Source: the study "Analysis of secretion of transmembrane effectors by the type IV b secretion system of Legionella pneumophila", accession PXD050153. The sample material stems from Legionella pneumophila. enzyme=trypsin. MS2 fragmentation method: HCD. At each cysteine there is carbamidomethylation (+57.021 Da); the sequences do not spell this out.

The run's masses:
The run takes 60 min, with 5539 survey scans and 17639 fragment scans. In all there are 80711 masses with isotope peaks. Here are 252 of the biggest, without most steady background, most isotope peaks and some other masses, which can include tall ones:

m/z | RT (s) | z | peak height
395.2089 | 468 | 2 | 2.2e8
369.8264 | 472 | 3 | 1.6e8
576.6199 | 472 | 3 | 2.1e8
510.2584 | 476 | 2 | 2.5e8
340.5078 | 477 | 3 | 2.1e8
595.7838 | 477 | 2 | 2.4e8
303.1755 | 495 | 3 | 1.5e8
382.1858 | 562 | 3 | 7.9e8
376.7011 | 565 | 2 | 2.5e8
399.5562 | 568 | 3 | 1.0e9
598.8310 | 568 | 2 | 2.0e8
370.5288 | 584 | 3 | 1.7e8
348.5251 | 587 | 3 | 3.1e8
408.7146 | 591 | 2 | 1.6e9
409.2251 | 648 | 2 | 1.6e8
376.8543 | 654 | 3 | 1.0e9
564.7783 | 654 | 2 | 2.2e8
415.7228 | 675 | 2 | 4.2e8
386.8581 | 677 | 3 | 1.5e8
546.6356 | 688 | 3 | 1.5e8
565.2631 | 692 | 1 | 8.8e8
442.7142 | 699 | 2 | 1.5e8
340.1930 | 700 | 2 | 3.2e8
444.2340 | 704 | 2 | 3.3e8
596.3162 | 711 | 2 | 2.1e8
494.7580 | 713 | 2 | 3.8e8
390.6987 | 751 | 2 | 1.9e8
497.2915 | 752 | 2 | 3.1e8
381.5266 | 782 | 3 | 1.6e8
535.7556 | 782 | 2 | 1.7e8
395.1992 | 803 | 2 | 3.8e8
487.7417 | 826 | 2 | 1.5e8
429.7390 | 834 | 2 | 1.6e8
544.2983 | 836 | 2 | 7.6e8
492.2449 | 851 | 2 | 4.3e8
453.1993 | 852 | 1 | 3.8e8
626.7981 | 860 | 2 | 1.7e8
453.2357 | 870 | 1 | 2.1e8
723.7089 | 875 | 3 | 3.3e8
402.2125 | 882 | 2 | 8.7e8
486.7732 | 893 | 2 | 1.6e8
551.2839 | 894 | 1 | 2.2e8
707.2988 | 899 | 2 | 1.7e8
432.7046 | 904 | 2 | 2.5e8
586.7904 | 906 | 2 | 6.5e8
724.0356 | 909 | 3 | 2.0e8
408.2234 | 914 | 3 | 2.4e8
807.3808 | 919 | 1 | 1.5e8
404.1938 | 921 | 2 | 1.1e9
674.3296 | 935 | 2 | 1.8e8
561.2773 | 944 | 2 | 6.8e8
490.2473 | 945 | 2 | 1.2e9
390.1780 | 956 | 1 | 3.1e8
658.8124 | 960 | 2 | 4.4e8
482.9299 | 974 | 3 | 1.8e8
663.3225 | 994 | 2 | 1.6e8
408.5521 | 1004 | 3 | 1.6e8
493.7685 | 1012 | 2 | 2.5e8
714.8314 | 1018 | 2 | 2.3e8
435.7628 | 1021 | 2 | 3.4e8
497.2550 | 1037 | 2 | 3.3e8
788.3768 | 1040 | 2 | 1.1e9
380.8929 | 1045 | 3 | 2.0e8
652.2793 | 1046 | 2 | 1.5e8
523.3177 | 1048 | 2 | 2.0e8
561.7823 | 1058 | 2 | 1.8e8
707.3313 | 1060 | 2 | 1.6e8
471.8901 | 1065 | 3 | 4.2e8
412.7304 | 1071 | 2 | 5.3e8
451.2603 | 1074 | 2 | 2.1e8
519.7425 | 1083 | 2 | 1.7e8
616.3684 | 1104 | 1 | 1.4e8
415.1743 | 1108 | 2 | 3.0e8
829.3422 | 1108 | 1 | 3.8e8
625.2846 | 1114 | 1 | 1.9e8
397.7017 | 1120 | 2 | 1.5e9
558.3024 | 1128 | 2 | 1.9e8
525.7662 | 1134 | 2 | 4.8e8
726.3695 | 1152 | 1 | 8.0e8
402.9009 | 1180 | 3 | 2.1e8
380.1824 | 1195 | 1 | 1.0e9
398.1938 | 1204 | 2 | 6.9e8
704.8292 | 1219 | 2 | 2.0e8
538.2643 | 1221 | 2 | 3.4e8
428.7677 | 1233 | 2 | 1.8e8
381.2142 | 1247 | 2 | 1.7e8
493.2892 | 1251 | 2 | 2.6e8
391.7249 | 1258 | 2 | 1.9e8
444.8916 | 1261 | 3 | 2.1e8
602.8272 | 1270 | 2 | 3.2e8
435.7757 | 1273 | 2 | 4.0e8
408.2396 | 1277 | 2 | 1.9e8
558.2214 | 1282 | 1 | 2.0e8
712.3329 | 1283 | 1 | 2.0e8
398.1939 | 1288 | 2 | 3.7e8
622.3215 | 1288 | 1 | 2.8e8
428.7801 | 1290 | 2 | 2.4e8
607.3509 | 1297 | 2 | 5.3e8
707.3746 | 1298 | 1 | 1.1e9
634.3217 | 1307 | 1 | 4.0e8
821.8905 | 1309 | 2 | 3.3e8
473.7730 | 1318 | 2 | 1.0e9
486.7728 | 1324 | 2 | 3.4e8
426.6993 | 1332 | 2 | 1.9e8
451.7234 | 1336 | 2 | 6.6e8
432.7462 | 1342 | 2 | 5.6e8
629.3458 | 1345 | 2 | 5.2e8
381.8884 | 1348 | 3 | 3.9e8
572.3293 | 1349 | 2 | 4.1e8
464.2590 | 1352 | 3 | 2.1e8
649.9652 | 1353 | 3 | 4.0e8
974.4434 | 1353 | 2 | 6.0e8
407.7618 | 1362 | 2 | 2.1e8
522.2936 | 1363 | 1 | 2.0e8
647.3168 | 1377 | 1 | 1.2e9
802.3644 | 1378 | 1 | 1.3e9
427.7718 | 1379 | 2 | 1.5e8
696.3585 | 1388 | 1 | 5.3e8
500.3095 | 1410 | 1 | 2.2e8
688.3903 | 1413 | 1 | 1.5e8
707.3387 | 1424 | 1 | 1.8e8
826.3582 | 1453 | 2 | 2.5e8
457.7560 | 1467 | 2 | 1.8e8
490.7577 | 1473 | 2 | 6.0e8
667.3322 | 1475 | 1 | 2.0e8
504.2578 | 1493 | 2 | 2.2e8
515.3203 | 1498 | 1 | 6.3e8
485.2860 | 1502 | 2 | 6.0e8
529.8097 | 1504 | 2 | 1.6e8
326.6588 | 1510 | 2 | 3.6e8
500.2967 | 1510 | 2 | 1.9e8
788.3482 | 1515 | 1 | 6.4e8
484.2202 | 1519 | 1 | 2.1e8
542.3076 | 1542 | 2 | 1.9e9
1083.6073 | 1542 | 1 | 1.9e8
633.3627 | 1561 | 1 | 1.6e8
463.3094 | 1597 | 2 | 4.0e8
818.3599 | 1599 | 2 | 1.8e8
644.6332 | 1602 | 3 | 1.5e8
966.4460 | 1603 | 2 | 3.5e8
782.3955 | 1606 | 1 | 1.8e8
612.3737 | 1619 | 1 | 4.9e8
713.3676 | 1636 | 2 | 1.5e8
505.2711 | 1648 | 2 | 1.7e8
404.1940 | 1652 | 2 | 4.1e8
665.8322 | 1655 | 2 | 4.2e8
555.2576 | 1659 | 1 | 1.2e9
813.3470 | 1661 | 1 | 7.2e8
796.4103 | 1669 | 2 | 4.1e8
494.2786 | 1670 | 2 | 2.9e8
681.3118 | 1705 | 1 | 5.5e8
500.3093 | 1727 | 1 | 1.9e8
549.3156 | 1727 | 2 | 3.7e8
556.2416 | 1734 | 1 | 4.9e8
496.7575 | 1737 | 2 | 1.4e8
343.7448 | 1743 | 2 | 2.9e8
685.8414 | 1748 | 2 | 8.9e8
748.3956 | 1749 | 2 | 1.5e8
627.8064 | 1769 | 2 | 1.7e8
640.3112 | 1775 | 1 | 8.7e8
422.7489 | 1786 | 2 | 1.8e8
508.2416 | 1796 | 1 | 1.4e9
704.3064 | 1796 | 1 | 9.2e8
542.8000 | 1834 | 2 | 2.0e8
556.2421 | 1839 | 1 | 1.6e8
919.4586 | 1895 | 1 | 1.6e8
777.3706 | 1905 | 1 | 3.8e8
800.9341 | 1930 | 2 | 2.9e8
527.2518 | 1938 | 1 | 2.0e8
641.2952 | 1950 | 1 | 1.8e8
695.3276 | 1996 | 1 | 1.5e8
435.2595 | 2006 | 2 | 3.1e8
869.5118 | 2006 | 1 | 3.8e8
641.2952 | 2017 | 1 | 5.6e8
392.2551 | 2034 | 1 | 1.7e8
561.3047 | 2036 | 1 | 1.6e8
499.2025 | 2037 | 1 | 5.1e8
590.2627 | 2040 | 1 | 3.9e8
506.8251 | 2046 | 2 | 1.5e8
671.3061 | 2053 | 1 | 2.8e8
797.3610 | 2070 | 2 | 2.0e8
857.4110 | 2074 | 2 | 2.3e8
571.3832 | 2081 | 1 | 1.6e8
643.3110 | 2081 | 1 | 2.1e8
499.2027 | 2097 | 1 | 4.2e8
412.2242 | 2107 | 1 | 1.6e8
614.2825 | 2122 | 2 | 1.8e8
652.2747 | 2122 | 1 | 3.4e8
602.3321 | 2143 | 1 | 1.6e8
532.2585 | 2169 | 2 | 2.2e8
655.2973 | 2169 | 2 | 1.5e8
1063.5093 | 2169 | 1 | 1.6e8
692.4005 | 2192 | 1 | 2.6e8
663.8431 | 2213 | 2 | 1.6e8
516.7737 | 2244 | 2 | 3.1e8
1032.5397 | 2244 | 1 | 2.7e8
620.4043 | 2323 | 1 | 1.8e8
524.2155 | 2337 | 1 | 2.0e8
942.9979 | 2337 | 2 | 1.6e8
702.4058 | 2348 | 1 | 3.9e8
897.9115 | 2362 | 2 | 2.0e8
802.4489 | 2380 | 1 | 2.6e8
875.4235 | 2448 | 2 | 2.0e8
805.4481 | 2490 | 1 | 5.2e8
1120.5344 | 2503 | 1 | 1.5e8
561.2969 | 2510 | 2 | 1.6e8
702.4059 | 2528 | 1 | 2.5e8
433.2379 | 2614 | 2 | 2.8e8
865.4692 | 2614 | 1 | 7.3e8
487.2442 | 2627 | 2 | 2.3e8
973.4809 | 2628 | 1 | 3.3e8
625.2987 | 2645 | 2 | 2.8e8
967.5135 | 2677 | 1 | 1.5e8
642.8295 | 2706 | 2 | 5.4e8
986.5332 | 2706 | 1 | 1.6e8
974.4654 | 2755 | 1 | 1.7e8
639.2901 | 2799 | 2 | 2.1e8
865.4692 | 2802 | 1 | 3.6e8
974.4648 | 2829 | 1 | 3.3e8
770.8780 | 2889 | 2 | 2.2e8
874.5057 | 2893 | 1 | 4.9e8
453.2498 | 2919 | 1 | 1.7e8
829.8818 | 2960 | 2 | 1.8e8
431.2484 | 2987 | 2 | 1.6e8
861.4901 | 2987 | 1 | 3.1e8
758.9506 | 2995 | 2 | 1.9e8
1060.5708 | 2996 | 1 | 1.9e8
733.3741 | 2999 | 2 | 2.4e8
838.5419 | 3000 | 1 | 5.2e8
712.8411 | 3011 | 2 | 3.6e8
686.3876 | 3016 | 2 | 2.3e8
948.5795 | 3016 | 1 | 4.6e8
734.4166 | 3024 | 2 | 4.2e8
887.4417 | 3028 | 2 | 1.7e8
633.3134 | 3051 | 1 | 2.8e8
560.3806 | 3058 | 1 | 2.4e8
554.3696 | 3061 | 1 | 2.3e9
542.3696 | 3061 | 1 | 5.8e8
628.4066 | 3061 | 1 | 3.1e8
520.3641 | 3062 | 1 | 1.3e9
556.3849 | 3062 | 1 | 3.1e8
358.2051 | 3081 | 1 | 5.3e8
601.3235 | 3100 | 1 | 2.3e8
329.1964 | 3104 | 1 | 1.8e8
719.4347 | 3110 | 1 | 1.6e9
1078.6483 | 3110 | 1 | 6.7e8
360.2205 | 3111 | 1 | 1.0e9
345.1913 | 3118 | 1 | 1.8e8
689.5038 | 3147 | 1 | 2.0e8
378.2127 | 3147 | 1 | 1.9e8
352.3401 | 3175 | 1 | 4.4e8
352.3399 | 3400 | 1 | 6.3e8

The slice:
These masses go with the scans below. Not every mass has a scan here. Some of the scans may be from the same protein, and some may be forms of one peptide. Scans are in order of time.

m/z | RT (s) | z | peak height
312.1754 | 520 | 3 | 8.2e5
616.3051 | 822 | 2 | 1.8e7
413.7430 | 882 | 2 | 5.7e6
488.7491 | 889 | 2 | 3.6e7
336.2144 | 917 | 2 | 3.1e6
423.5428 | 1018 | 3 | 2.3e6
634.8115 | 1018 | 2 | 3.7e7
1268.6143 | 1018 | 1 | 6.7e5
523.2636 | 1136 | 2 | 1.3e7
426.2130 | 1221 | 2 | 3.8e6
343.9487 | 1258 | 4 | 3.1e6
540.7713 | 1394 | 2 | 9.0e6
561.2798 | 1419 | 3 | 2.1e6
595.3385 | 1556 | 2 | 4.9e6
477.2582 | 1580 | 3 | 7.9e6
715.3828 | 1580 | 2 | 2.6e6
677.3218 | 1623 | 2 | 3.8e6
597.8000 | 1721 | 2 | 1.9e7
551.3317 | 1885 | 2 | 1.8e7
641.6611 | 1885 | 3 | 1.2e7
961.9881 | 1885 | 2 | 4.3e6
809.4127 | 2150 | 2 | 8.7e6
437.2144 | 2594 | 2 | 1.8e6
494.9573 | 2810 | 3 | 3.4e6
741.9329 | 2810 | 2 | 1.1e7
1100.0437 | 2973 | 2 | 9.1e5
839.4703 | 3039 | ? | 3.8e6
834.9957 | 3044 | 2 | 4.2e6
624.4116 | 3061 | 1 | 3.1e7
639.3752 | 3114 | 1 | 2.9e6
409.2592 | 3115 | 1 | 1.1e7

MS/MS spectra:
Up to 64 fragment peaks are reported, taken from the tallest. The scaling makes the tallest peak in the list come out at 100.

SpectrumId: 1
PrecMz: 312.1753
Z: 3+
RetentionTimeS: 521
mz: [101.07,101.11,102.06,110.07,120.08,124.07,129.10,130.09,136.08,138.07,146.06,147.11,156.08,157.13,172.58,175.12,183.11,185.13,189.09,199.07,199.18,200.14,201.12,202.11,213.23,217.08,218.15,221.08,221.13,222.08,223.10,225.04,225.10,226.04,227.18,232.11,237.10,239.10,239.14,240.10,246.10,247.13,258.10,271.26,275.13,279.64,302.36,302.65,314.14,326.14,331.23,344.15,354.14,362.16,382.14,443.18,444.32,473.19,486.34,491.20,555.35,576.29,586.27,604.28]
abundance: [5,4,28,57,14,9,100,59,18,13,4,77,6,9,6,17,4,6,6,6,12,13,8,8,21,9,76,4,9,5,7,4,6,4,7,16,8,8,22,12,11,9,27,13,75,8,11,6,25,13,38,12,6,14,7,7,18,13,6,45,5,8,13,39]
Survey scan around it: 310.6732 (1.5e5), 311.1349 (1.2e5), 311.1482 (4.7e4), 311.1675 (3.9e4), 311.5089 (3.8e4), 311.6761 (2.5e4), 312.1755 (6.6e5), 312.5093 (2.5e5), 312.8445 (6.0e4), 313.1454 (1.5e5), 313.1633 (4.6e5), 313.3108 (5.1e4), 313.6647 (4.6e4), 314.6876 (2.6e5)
Identified fragments:
  147.11 y1
  218.15 y2
  331.23 y3
  444.32 y4
  275.13 b2
  138.07 b2²⁺
  362.16 b3
  491.20 b4
  246.10 b4²⁺
  604.28 b5
  302.65 b5²⁺
  129.10 y1-H2O
  130.09 y1-NH3
  200.14 y2-H2O
  201.12 y2-NH3
  555.35 y5-H2O
  344.15 b3-H2O
  172.58 b3-H2O²⁺
  473.19 b4-H2O
  237.10 b4-H2O²⁺
  586.27 b5-H2O
  247.13 a2
  576.29 a5
  157.13 internal-LA-CO
  185.13 internal-LA
  189.09 internal-SE-CO
  199.07 internal-SE-H2O
  199.18 internal-LL-CO
  217.08 internal-SE
  225.10 internal-HS
  227.18 internal-LL
  354.14 internal-HSE
  101.11 immonium K
  102.06 immonium E
  110.07 immonium H
Call: HHSELLAK (99%)

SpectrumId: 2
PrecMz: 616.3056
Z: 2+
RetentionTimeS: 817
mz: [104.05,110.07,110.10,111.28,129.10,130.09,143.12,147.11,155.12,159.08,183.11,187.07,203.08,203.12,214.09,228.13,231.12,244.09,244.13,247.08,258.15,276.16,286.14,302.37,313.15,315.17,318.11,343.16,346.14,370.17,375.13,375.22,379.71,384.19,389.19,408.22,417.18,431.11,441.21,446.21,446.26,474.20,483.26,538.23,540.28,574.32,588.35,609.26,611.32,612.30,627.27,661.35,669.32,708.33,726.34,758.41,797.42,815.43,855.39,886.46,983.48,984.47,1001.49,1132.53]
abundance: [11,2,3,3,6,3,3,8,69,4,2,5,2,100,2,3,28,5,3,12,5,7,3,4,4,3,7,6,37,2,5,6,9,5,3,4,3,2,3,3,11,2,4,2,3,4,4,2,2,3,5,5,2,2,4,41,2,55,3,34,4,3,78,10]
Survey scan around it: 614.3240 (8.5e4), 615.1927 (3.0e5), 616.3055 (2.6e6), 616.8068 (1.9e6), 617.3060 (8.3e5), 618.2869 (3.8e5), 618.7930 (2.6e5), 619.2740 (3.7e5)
Identified fragments:
  147.11 y1
  276.16 y2
  375.22 y3
  446.26 y4
  574.32 y5
  661.35 y6
  758.41 y7
  379.71 y7²⁺
  815.43 y8
  408.22 y8²⁺
  886.46 y9
  1001.49 y10
  1132.53 y11
  231.12 b2
  346.14 b3
  417.18 b4
  474.20 b5
  129.10 y1-H2O
  130.09 y1-NH3
  258.15 y2-H2O
  797.42 y8-H2O
  983.48 y10-H2O
  984.47 y10-NH3
  203.12 a2
  389.19 a4
  446.21 a5
  159.08 internal-DA-CO
  187.07 internal-DA
  244.09 internal-DAG
  247.08 internal-MD
  313.15 internal-PSQ
  318.11 internal-MDA
  370.17 internal-GPSQ
  375.13 internal-MDAG
  384.19 internal-PSQA
  483.26 internal-PSQAV
  612.30 internal-PSQAVE
  104.05 immonium M
Call: VMDAGPSQAVEK (99%)

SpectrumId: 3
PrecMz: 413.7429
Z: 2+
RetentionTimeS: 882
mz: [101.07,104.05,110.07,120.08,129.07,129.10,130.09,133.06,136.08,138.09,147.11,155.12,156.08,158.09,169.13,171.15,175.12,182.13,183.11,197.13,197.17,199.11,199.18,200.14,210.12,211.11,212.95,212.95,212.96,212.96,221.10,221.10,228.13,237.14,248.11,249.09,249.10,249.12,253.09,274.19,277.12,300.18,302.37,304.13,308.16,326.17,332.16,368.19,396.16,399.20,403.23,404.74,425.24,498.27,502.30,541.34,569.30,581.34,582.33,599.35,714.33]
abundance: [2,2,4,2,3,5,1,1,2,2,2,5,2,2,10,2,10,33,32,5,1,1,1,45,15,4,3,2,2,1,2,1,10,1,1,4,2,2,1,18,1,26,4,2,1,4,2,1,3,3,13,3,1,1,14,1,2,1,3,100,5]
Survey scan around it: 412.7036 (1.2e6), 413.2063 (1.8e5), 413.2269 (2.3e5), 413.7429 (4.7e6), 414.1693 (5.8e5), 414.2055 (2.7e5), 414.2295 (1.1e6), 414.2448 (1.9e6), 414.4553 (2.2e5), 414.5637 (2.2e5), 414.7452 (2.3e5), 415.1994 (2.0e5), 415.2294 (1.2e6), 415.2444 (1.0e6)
Identified fragments:
  175.12 y1
  274.19 y2
  403.23 y3
  502.30 y4
  599.35 y5
  300.18 y5²⁺
  228.13 b2
  158.09 y1-NH3
  581.34 y5-H2O
  582.33 y5-NH3
  210.12 b2-H2O
  211.11 b2-NH3
  308.16 b3-NH3
  101.07 a1
  200.14 a2
  404.74 parent-H2O²⁺
  169.13 internal-VP-CO
  197.13 internal-VP
  326.17 internal-PVE
  425.24 internal-VPVE
Call: QVPVEVR (99%)

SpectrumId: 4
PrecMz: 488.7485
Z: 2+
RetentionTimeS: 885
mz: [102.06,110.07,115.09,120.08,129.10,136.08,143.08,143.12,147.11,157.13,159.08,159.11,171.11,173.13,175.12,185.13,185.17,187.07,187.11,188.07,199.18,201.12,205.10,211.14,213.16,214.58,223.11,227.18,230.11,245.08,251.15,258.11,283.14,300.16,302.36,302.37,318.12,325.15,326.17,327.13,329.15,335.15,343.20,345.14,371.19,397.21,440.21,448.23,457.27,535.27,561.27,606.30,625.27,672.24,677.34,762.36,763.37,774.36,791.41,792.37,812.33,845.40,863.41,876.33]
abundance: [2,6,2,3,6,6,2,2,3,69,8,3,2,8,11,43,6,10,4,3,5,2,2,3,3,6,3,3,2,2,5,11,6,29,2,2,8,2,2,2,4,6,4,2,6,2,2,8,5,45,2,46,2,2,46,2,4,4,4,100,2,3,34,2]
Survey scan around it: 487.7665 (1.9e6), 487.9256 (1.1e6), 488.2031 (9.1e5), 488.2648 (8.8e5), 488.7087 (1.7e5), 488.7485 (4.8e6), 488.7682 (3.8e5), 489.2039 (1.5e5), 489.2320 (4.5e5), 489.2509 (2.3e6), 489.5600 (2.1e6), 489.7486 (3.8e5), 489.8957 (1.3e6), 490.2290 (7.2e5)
Identified fragments:
  175.12 y1
  335.15 y2
  448.23 y3
  535.27 y4
  606.30 y5
  677.34 y6
  792.37 y7
  863.41 y8
  185.13 b2
  300.16 b3
  371.19 b4
  318.12 y2-NH3
  774.36 y7-H2O
  845.40 y8-H2O
  157.13 a2
  343.20 a4
  115.09 internal-AA-CO
  143.08 internal-AA
  159.08 internal-AS
  173.13 internal-SI-CO
  187.07 internal-AD
  201.12 internal-SI
  230.11 internal-AAS
  258.11 internal-ADA
  329.15 internal-ADAA
  345.14 internal-DAAS
Call: LADAASICR (99%)

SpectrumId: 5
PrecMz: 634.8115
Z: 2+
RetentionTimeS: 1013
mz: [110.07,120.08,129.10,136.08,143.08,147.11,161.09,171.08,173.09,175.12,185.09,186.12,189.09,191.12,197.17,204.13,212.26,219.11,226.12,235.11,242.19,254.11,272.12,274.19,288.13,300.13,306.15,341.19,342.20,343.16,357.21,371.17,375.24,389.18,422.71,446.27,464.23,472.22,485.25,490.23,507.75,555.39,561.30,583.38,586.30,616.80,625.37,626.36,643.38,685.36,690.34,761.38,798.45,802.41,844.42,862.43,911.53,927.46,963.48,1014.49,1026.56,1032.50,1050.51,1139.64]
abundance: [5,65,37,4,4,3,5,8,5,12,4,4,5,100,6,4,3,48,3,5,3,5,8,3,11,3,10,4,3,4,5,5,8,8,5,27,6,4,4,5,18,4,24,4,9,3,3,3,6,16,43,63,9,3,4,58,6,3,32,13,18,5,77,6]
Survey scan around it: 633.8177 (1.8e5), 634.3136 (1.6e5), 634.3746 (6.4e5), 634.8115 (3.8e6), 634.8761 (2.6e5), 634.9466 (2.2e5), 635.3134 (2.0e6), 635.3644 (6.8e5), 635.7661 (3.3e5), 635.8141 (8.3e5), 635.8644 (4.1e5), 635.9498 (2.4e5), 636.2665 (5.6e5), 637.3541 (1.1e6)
Identified fragments:
  175.12 y1
  274.19 y2
  375.24 y3
  446.27 y4
  561.30 y5
  690.34 y6
  761.38 y7
  862.43 y8
  963.48 y9
  1050.51 y10
  219.11 b2
  306.15 b3
  844.42 y8-H2O
  422.71 y8-H2O²⁺
  1032.50 y10-H2O
  288.13 b3-H2O
  389.18 b4-H2O
  490.23 b5-H2O
  191.12 a2
  161.09 internal-ST-CO
  171.08 internal-ST-H2O
  173.09 internal-TA
  189.09 internal-ST
  235.11 internal-FS
  120.08 immonium F
Call: AFSTTAEDATVR (99%)

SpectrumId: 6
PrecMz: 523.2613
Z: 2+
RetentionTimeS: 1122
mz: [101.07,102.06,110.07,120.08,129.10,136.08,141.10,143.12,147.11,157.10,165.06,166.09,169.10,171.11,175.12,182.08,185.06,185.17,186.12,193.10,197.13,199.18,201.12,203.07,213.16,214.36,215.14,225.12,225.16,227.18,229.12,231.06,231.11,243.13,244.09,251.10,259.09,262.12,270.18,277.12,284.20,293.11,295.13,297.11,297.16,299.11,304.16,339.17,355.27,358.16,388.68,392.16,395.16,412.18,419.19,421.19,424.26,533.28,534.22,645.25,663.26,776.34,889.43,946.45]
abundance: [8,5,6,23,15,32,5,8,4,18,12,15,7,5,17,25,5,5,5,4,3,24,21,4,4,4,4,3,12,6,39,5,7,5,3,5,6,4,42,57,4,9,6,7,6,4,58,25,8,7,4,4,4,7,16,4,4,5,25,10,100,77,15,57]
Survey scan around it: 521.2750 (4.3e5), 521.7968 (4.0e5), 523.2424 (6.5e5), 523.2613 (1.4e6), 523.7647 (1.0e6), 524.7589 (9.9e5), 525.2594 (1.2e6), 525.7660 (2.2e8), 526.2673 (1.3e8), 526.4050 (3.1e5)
Identified fragments:
  175.12 y1
  304.16 y2
  419.19 y3
  534.22 y4
  663.26 y5
  776.34 y6
  388.68 y6²⁺
  889.43 y7
  946.45 y8
  157.10 b2
  270.18 b3
  645.25 y5-H2O
  129.10 a2
  143.12 internal-GL-CO
  171.11 internal-GL
  199.18 internal-LI-CO
  203.07 internal-DD-CO
  215.14 internal-IE-CO
  225.12 internal-IE-H2O
  227.18 internal-LI
  231.06 internal-DD
  243.13 internal-IE
  284.20 internal-GLI
  358.16 internal-IED
  102.06 immonium E
Call: VGLIEDDER (99%)

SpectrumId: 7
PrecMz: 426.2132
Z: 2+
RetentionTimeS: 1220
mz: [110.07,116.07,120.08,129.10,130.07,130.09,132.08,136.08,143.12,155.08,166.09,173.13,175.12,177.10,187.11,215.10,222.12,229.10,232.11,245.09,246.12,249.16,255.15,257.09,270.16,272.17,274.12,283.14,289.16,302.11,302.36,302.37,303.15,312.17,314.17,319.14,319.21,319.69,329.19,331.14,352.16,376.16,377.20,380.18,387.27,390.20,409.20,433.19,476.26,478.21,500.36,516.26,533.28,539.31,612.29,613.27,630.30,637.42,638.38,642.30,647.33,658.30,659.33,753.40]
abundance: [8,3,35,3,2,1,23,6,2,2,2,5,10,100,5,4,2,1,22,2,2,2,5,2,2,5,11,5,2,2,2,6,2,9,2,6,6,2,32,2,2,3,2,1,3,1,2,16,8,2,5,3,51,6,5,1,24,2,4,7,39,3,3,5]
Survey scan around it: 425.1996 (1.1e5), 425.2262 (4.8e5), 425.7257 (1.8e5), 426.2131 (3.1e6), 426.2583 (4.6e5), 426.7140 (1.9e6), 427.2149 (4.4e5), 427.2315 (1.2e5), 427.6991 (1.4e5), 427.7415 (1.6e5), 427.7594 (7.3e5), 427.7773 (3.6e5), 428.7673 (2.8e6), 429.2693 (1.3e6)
Identified fragments: no assignments
Call: unassigned

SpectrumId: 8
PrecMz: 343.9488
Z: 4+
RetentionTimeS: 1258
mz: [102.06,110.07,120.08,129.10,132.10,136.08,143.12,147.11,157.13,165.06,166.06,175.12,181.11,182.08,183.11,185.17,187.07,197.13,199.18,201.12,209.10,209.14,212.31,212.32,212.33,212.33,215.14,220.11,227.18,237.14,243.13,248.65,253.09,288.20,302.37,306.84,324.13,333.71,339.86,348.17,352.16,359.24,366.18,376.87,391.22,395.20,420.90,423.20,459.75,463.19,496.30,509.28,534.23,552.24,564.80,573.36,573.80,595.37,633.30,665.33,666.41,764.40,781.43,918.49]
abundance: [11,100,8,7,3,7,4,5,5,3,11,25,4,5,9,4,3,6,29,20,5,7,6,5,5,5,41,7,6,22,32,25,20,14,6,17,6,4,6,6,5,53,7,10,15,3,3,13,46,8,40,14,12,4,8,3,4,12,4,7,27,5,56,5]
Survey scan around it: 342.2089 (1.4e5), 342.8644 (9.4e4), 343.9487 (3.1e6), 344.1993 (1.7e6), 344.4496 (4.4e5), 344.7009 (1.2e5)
Identified fragments:
  175.12 y1
  288.20 y2
  359.24 y3
  496.30 y4
  248.65 y4²⁺
  595.37 y5
  666.41 y6
  333.71 y6²⁺
  781.43 y7
  391.22 y7²⁺
  918.49 y8
  459.75 y8²⁺
  306.84 y8³⁺
  509.28 y9²⁺
  339.86 y9³⁺
  573.80 y10²⁺
  227.18 b2
  564.80 y10-H2O²⁺
  199.18 a2
  181.11 internal-HA-CO
  187.07 internal-DA
  209.10 internal-HA
  209.14 internal-VH-CO
  215.14 internal-LE-CO
  237.14 internal-VH
  243.13 internal-LE
  253.09 internal-HD
  324.13 internal-HDA
  348.17 internal-EVH-H2O
  352.16 internal-VHD
  366.18 internal-EVH
  423.20 internal-VHDA
  102.06 immonium E
  110.07 immonium H
Call: LLEVHDAVHAIR (99%)

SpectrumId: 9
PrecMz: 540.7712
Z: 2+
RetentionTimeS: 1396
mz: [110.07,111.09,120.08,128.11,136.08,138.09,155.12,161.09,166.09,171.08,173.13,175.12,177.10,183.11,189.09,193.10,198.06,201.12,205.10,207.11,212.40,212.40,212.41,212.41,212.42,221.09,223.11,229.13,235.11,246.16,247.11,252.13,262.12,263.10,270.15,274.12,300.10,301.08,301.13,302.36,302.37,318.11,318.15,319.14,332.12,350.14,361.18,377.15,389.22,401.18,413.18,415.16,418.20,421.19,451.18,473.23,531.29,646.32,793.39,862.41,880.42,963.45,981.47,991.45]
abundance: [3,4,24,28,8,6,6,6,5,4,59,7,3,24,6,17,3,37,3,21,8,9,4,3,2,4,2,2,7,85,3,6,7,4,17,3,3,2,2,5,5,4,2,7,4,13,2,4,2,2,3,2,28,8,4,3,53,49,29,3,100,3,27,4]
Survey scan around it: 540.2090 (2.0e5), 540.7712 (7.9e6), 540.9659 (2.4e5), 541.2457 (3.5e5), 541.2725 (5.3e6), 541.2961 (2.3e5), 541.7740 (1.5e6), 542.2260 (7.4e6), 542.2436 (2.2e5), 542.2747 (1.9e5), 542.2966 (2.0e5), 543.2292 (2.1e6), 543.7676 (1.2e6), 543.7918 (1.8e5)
Identified fragments:
  175.12 y1
  246.16 y2
  361.18 y3
  418.20 y4
  531.29 y5
  646.32 y6
  793.39 y7
  880.42 y8
  981.47 y9
  201.12 b2
  229.13 y2-NH3
  401.18 y4-NH3
  862.41 y8-H2O
  963.45 y9-H2O
  183.11 b2-H2O
  270.15 b3-H2O
  173.13 a2
  161.09 internal-TS-CO
  171.08 internal-TS-H2O
  189.09 internal-TS
  207.11 internal-SF-CO
  235.11 internal-SF
  263.10 internal-FD
  332.12 internal-SFD-H2O
  350.14 internal-SFD
  451.18 internal-TSFD
  120.08 immonium F
Call: VTSFDIGDAR (99%)

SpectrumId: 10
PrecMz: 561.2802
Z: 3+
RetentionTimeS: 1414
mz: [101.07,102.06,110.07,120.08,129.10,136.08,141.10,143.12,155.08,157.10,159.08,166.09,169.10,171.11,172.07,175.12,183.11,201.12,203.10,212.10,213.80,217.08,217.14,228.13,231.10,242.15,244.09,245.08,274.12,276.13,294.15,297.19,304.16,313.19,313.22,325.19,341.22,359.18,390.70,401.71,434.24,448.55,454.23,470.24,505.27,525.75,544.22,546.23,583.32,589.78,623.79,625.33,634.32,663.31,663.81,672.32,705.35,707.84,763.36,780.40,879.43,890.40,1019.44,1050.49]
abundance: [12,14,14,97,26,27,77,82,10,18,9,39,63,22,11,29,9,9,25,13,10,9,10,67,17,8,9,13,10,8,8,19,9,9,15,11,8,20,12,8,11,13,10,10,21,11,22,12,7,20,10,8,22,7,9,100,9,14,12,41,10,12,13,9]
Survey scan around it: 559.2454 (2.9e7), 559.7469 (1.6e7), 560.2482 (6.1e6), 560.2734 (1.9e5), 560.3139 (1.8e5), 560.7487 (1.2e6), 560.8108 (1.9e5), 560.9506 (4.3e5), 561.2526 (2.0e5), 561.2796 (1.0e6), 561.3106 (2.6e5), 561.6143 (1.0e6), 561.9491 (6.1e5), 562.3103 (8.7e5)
Identified fragments:
  175.12 y1
  434.24 y4
  505.27 y5
  634.32 y6
  705.35 y7
  401.71 y8²⁺
  879.43 b7
  217.14 a2
  102.06 immonium E
  136.08 immonium Y
Call: MIKDIYDPAEATASR with an M+1 precursor (90%)

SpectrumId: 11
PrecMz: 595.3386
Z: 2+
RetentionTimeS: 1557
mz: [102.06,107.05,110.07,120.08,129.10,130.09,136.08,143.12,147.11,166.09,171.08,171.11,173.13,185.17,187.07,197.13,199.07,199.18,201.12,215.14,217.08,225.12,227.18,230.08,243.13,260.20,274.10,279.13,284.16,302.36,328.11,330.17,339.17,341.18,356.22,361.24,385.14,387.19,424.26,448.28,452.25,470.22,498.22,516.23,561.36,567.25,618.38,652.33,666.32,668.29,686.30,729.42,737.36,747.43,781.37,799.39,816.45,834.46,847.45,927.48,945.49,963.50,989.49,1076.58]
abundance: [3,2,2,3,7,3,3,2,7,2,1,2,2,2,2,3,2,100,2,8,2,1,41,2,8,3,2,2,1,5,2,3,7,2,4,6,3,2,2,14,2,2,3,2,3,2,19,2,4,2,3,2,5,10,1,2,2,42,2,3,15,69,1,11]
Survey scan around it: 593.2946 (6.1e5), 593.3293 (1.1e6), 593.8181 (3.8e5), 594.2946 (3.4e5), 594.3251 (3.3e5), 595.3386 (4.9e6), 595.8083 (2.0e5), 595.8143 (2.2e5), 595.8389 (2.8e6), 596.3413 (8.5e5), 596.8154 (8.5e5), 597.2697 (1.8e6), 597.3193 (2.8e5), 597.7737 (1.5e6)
Identified fragments:
  147.11 y1
  260.20 y2
  361.24 y3
  448.28 y4
  561.36 y5
  618.38 y6
  747.43 y7
  834.46 y8
  963.50 y9
  1076.58 y10
  227.18 b2
  356.22 b3
  129.10 y1-H2O
  130.09 y1-NH3
  729.42 y7-H2O
  816.45 y8-H2O
  945.49 y9-H2O
  199.18 a2
  143.12 internal-GL-CO
  171.11 internal-GL
  173.13 internal-LS-CO
  187.07 internal-EG
  197.13 internal-TI-H2O
  199.07 internal-ES-H2O
  201.12 internal-LS
  215.14 internal-TI
  217.08 internal-ES
  225.12 internal-LE-H2O
  243.13 internal-LE
  274.10 internal-SEG
  330.17 internal-LES
  387.19 internal-SEGL
  102.06 immonium E
Call: LLESEGLSTIK (99%)

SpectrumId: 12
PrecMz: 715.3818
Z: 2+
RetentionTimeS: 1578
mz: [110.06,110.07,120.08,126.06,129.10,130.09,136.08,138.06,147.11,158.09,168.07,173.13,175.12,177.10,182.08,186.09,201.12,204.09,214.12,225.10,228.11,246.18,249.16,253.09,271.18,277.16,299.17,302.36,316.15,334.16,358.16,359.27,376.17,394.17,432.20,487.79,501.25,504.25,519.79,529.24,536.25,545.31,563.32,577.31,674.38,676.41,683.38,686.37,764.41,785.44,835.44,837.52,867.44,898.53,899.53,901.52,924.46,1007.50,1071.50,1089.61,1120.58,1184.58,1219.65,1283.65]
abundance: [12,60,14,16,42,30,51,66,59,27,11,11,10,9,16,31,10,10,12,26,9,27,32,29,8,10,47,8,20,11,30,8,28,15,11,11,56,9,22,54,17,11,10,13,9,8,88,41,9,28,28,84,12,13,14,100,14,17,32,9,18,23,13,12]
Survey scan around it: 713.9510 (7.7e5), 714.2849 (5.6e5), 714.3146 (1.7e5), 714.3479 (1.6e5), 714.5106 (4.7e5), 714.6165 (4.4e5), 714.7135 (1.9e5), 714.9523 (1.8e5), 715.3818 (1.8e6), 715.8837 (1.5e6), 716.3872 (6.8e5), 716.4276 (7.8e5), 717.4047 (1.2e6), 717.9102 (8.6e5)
Identified fragments:
  147.11 y1
  246.18 y2
  359.27 y3
  563.32 y5
  676.41 y6
  901.52 y8
  519.79 y9²⁺
  577.31 y10²⁺
  277.16 b2
  529.24 b4
  867.44 b7
  924.46 b8
  1071.50 b9
  536.25 b9²⁺
  1184.58 b10
  1283.65 b11
  129.10 y1-H2O
  130.09 y1-NH3
  837.52 y8-CH4SO
  487.79 y9-CH4SO²⁺
  1089.61 y10-CH4SO
  545.31 y10-CH4SO²⁺
  1007.50 b9-CH4SO
  1120.58 b10-CH4SO
  1219.65 b11-CH4SO
  249.16 a2
  501.25 a4
  683.38 parent-CH4SO²⁺
  299.17 internal-QLG
  110.07 immonium H
  136.08 immonium Y
Call: YLDHPQLGM[+15.9949]LVK (99%)

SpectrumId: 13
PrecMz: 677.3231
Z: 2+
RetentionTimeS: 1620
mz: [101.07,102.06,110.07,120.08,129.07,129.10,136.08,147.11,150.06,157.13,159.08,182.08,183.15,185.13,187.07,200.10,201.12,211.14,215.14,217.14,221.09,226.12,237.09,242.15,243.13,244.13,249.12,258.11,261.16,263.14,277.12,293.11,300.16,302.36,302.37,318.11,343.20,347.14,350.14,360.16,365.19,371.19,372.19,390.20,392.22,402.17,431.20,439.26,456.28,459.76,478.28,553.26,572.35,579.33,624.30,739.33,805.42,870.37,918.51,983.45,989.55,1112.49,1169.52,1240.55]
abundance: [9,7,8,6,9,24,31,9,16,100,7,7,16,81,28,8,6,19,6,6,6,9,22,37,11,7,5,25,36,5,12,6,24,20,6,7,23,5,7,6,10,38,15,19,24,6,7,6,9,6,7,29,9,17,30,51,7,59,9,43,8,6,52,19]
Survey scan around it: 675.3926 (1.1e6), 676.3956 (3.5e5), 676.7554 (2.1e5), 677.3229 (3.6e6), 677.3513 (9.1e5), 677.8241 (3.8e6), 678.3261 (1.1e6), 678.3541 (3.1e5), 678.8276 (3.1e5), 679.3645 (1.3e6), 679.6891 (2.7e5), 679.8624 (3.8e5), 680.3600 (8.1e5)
Identified fragments:
  147.11 y1
  261.16 y2
  390.20 y3
  553.26 y4
  624.30 y5
  739.33 y6
  870.37 y7
  983.45 y8
  1112.49 y9
  1169.52 y10
  1240.55 y11
  185.13 b2
  242.15 b3
  371.19 b4
  129.10 y1-H2O
  244.13 y2-NH3
  372.19 y3-H2O
  157.13 a2
  343.20 a4
  101.07 internal-AG-CO
  129.07 internal-AG
  159.08 internal-GE-CO
  187.07 internal-GE
  215.14 internal-EL-CO
  243.13 internal-EL
  258.11 internal-AGE
  293.11 internal-YE
  300.16 internal-GEL
  318.11 internal-MDA
  350.14 internal-DAY
  360.16 internal-LMD
  431.20 internal-GELM
  102.06 immonium E
  136.08 immonium Y
Call: LAGELMDAYENK (99%)

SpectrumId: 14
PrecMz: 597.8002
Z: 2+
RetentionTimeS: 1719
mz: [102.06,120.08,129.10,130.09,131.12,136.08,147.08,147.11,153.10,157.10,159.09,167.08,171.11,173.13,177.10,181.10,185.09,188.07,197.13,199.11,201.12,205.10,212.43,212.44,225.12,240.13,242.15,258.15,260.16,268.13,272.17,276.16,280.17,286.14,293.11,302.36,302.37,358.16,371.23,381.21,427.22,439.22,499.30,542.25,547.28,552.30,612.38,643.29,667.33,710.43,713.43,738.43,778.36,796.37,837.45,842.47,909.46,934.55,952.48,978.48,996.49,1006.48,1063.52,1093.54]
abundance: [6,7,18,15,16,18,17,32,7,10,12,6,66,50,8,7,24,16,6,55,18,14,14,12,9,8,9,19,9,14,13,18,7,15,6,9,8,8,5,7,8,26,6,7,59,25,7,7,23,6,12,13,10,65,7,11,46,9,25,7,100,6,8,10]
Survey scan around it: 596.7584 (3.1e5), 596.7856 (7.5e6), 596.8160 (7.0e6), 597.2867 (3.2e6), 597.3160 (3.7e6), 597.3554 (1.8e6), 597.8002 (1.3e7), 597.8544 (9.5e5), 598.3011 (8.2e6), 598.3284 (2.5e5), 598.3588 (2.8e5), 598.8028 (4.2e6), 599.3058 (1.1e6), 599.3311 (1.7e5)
Identified fragments:
  147.11 y1
  276.16 y2
  439.22 y3
  552.30 y4
  667.33 y5
  796.37 y6
  909.46 y7
  996.49 y8
  1093.54 y9
  547.28 y9²⁺
  199.11 b2
  286.14 b3
  643.29 b6
  129.10 y1-H2O
  130.09 y1-NH3
  778.36 y6-H2O
  978.48 y8-H2O
  181.10 b2-H2O
  268.13 b3-H2O
  381.21 b4-H2O
  171.11 a2
  258.15 a3
  157.10 internal-PS-CO
  167.08 internal-PS-H2O
  173.13 internal-SI-CO
  185.09 internal-PS
  201.12 internal-SI
  293.11 internal-YE
  358.16 internal-IED
  427.22 internal-PSIE
  542.25 internal-PSIED
  102.06 immonium E
  136.08 immonium Y
Call: TPSIEDLYEK (99%)

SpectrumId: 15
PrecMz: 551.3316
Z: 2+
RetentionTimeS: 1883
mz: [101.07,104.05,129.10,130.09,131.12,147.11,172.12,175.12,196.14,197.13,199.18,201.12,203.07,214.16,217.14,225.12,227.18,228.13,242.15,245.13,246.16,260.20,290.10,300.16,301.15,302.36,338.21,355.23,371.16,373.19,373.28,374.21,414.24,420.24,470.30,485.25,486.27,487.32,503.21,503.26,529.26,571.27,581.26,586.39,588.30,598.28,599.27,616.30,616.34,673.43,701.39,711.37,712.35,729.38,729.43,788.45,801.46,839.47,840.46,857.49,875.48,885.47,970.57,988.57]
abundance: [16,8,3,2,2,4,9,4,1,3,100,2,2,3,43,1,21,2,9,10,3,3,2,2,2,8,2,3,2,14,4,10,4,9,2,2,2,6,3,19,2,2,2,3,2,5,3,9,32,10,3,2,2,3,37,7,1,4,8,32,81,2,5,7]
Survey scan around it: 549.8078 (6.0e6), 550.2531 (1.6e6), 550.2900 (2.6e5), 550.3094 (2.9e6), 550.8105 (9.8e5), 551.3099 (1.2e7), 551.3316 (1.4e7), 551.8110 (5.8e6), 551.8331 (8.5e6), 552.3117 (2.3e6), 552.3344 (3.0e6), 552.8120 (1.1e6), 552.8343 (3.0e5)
Identified fragments:
  147.11 y1
  260.20 y2
  373.28 y3
  487.32 y4
  586.39 y5
  673.43 y6
  788.45 y7
  875.48 y8
  988.57 y9
  227.18 b2
  729.38 b7
  129.10 y1-H2O
  130.09 y1-NH3
  470.30 y4-NH3
  486.27 y9-NH3²⁺
  711.37 b7-H2O
  712.35 b7-NH3
  199.18 a2
  201.12 internal-IS
  203.07 internal-SD
  228.13 internal-NL
  290.10 internal-SDS
  301.15 internal-SVN
  414.24 internal-SVNL
Call: LISDSVNLLK (99%)

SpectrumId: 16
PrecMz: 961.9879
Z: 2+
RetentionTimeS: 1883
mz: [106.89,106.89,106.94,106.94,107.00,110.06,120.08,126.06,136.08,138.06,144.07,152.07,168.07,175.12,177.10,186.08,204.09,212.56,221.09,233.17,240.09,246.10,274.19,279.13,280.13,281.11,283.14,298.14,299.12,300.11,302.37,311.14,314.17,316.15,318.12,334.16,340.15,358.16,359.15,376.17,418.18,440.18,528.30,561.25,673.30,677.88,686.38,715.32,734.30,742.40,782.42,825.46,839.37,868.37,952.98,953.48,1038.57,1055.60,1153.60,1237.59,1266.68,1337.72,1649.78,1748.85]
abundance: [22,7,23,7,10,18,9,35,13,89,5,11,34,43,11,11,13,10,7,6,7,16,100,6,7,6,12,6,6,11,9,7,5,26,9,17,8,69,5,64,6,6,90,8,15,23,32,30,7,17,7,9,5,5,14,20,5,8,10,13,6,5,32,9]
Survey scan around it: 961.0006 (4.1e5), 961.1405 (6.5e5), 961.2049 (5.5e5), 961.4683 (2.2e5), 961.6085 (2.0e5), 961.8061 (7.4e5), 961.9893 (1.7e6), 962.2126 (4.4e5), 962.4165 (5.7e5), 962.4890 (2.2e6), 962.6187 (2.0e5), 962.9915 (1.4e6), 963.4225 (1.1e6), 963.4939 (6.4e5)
Identified fragments:
  175.12 y1
  274.19 y2
  686.38 y6
  1055.60 y9
  528.30 y9²⁺
  677.88 y12²⁺
  742.40 y13²⁺
  311.14 b2
  440.18 b3
  868.37 b7
  1237.59 b10
  1649.78 b14
  1748.85 b15
  825.46 y7-NH3
  1038.57 y9-NH3
  1153.60 y10-NH3
  1266.68 y11-NH3
  1337.72 y12-NH3
  283.14 a2
  952.98 parent-H2O²⁺
  953.48 parent-NH3²⁺
  298.14 internal-SVE-H2O
  314.17 internal-EAL
  316.15 internal-SVE
  120.08 immonium F
  136.08 immonium Y
Call: YFEEALDNVRPSVEVR (90%)

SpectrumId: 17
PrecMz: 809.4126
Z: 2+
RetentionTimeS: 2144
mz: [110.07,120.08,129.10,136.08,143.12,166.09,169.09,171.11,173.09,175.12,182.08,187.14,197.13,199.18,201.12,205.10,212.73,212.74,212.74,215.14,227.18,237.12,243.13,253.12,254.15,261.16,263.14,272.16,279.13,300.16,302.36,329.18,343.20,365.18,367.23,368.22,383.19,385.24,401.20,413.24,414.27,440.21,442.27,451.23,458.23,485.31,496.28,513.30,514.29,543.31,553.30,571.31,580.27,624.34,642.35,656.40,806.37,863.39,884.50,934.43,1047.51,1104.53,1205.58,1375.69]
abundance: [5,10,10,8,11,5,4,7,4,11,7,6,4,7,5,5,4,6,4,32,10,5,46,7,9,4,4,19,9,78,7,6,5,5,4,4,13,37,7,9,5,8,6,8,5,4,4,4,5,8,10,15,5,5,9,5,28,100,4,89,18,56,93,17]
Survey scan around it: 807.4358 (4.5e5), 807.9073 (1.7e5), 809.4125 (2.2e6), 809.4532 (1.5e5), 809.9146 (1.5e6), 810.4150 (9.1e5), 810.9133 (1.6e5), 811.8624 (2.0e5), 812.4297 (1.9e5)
Identified fragments:
  175.12 y1
  451.23 y3
  580.27 y4
  806.37 y6
  863.39 y7
  934.43 y8
  1047.51 y9
  1104.53 y10
  1205.58 y11
  1375.69 y13
  243.13 b2
  300.16 b3
  413.24 b4
  514.29 b5
  571.31 b6
  496.28 b5-H2O
  553.30 b6-H2O
  215.14 a2
  272.16 a3
  385.24 a4
  543.31 a6
  143.12 internal-GI-CO
  171.11 internal-GI
  329.18 internal-GITG
  343.20 internal-TGLA
  401.20 internal-EGIT
  120.08 immonium F
Call: IEGITGLAGPEEFER (99%)

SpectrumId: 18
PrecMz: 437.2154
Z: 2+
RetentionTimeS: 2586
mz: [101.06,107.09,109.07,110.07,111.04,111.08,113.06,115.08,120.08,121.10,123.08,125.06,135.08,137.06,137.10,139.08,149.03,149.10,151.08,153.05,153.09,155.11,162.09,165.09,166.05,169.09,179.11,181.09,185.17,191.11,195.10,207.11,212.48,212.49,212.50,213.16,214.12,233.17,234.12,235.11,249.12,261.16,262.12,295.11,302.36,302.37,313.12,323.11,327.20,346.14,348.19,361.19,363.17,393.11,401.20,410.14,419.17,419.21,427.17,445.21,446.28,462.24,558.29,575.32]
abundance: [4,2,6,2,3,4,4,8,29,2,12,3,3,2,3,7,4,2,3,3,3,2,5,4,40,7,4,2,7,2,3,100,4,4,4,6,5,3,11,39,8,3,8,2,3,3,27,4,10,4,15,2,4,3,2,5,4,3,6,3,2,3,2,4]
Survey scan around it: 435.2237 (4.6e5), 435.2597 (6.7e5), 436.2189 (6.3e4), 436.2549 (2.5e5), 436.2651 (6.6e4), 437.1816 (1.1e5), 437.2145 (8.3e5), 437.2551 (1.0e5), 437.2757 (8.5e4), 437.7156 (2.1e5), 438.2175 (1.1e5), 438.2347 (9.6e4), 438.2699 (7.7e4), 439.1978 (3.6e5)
Identified fragments:
  166.05 y1
  313.12 y2
  427.17 y3
  235.11 b2
  348.19 b3
  249.12 y2-CH4SO
  295.11 y2-H2O
  363.17 y3-CH4SO
  410.14 y3-NH3
  462.24 y4-CH4SO
  575.32 y5-CH4SO
  207.11 a2
  185.17 internal-LV-CO
  213.16 internal-LV
  214.12 internal-VN
  233.17 internal-FL-CO
  234.12 internal-NF-CO
  261.16 internal-FL
  262.12 internal-NF
  327.20 internal-LVN
  361.19 internal-VNF
  120.08 immonium F
Call: SFLVNFM[+15.9949] (98%)

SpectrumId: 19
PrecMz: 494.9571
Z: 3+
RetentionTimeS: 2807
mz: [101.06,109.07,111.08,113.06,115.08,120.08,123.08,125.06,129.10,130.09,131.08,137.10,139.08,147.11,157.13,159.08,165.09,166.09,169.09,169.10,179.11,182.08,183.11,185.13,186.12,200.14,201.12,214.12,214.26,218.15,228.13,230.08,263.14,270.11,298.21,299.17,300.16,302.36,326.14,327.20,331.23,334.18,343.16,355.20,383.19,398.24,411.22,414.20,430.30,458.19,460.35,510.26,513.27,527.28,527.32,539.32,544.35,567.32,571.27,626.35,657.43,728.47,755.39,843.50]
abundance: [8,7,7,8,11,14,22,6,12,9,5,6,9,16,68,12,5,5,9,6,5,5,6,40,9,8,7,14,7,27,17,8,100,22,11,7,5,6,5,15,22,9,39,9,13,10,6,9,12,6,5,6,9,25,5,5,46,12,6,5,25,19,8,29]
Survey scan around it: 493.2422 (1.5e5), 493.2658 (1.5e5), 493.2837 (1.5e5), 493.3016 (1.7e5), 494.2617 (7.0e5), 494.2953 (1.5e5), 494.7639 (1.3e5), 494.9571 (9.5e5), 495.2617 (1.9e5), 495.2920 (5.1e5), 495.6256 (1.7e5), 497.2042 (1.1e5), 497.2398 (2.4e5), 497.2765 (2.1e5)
Identified fragments:
  147.11 y1
  218.15 y2
  331.23 y3
  430.30 y4
  544.35 y5
  657.43 y6
  728.47 y7
  843.50 y8
  185.13 b2
  298.21 b3
  527.28 b5
  755.39 b7
  129.10 y1-H2O
  130.09 y1-NH3
  200.14 y2-H2O
  201.12 y2-NH3
  527.32 y5-NH3
  510.26 b5-NH3
  157.13 a2
  186.12 internal-NV-CO
  214.12 internal-NV
  228.13 internal-LN
  230.08 internal-ND
  299.17 internal-ALN
  300.16 internal-LDA
  327.20 internal-LNV
  343.16 internal-LND
  398.24 internal-ALNV
  414.20 internal-DALN
  458.19 internal-NDLD
Call: AILNDLDALNVIAK (99%)

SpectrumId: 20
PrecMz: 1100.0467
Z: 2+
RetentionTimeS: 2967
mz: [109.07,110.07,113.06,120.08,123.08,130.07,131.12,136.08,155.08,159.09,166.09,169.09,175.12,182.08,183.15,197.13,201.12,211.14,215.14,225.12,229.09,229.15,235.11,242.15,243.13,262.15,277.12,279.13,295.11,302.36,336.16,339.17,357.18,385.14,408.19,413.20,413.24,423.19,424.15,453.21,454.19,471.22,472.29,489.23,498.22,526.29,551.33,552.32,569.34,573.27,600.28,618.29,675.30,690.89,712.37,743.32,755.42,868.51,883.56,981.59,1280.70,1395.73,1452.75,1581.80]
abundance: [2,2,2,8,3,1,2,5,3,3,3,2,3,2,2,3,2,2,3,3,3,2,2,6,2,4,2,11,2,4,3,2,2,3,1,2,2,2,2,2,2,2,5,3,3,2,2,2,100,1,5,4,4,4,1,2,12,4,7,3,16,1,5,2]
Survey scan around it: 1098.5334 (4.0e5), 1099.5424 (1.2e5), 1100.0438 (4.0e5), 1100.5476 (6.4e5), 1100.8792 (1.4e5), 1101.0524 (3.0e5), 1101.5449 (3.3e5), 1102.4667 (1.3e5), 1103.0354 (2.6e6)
Identified fragments:
  175.12 y1
  262.15 y2
  472.29 y4
  569.34 y5
  755.42 y6
  868.51 y7
  981.59 y8
  1280.70 y11
  1395.73 y12
  1452.75 y13
  1581.80 y14
  243.13 b2
  357.18 b3
  471.22 b4
  618.29 b5
  551.33 y5-H2O
  552.32 y5-NH3
  225.12 b2-H2O
  339.17 b3-H2O
  453.21 b4-H2O
  454.19 b4-NH3
  600.28 b5-H2O
  215.14 a2
  183.15 internal-PL-CO
  201.12 internal-LS
  211.14 internal-PL
  229.09 internal-NN
  277.12 internal-FE
  413.20 internal-PSDL
  526.29 internal-PSDLL
  712.37 internal-PSDLLW
  120.08 immonium F
  159.09 immonium W
Call: ELNNFEGDPSDLLWPPLSR (99%)

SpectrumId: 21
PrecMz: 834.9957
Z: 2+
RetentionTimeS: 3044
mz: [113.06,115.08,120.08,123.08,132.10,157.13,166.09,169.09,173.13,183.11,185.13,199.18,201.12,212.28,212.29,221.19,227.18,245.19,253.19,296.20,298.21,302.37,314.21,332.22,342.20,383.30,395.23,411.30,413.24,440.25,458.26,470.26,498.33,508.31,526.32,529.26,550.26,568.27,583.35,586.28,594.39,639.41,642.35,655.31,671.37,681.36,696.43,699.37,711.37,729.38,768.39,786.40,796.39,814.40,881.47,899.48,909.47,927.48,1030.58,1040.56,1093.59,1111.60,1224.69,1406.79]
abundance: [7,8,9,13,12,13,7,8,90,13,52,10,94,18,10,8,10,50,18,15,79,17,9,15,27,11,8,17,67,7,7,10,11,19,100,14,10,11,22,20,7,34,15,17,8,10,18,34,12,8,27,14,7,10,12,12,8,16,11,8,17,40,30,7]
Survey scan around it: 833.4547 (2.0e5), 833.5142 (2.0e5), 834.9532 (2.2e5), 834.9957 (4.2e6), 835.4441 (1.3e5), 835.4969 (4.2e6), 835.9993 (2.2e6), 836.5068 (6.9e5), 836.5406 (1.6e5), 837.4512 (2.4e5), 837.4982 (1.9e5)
Identified fragments:
  132.10 y1
  245.19 y2
  332.22 y3
  1030.58 y11
  185.13 b2
  298.21 b3
  411.30 b4
  526.32 b5
  639.41 b6
  696.43 b7
  1111.60 b12
  1224.69 b13
  227.18 y2-H2O
  314.21 y3-H2O
  508.31 b5-H2O
  1093.59 b12-H2O
  1406.79 b15-H2O
  157.13 a2
  383.30 a4
  498.33 a5
  342.20 internal-IID
  413.24 internal-AIID
  529.26 internal-PSSSGL
Call: IAIIDIGPSSSGLISLL (99%)

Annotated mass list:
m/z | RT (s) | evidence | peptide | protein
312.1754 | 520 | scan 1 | HHSELLAK | rpsG
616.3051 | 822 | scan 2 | VMDAGPSQAVEK | dotO
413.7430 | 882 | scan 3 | QVPVEVR | rpsG
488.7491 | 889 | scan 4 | LADAASICR | dotO
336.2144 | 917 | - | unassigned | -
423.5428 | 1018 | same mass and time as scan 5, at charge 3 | AFSTTAEDATVR | dotO
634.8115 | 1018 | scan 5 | AFSTTAEDATVR | dotO
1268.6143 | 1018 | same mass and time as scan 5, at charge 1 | AFSTTAEDATVR | dotO
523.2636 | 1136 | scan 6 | VGLIEDDER | dotO
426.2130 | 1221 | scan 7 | unassigned | -
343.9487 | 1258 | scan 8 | LLEVHDAVHAIR | dotO
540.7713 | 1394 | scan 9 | VTSFDIGDAR | dotO
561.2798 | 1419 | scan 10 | MIKDIYDPAEATASR with an M+1 precursor | dotO
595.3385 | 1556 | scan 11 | LLESEGLSTIK | dotO
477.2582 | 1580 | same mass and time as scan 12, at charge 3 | YLDHPQLGM[+15.9949]LVK | CsiV family protein (A0A133X5N1)
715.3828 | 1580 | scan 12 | YLDHPQLGM[+15.9949]LVK | CsiV family protein (A0A133X5N1)
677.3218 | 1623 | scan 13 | LAGELMDAYENK | rpsG
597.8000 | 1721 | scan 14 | TPSIEDLYEK | dotO
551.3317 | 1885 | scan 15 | LISDSVNLLK | dotO
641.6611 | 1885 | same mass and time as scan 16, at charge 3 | YFEEALDNVRPSVEVR | rpsG
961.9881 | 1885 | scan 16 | YFEEALDNVRPSVEVR | rpsG
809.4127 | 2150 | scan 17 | IEGITGLAGPEEFER | dotO
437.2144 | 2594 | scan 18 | SFLVNFM[+15.9949] | dotO
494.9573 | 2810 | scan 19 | AILNDLDALNVIAK | dotO
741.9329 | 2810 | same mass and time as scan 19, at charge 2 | AILNDLDALNVIAK | dotO
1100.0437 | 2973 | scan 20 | ELNNFEGDPSDLLWPPLSR | dotO
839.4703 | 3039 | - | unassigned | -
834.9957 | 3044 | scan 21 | IAIIDIGPSSSGLISLL | dotO
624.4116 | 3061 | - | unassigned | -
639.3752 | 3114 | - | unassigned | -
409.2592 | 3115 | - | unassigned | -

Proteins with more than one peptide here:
- Scans 1, 3, 13 and 16: 4 peptides of Small ribosomal subunit protein uS7 (rpsG, Q5ZYP7). These scans cover residues 18-25, 79-94, 104-110 and 138-149 of its 175 residues.
- Scans 2, 4, 5, 6, 8, 9, 10, 11, 14, 15, 17, 18, 19, 20 and 21: 15 peptides of DotO (dotO, O54567). These scans cover residues 55-69, 103-117, 200-225, 250-268, 324-334, 352-361, 518-534, 577-583, 675-693, 723-732, 855-866, 921-932 and 972-980 of its 1009 residues.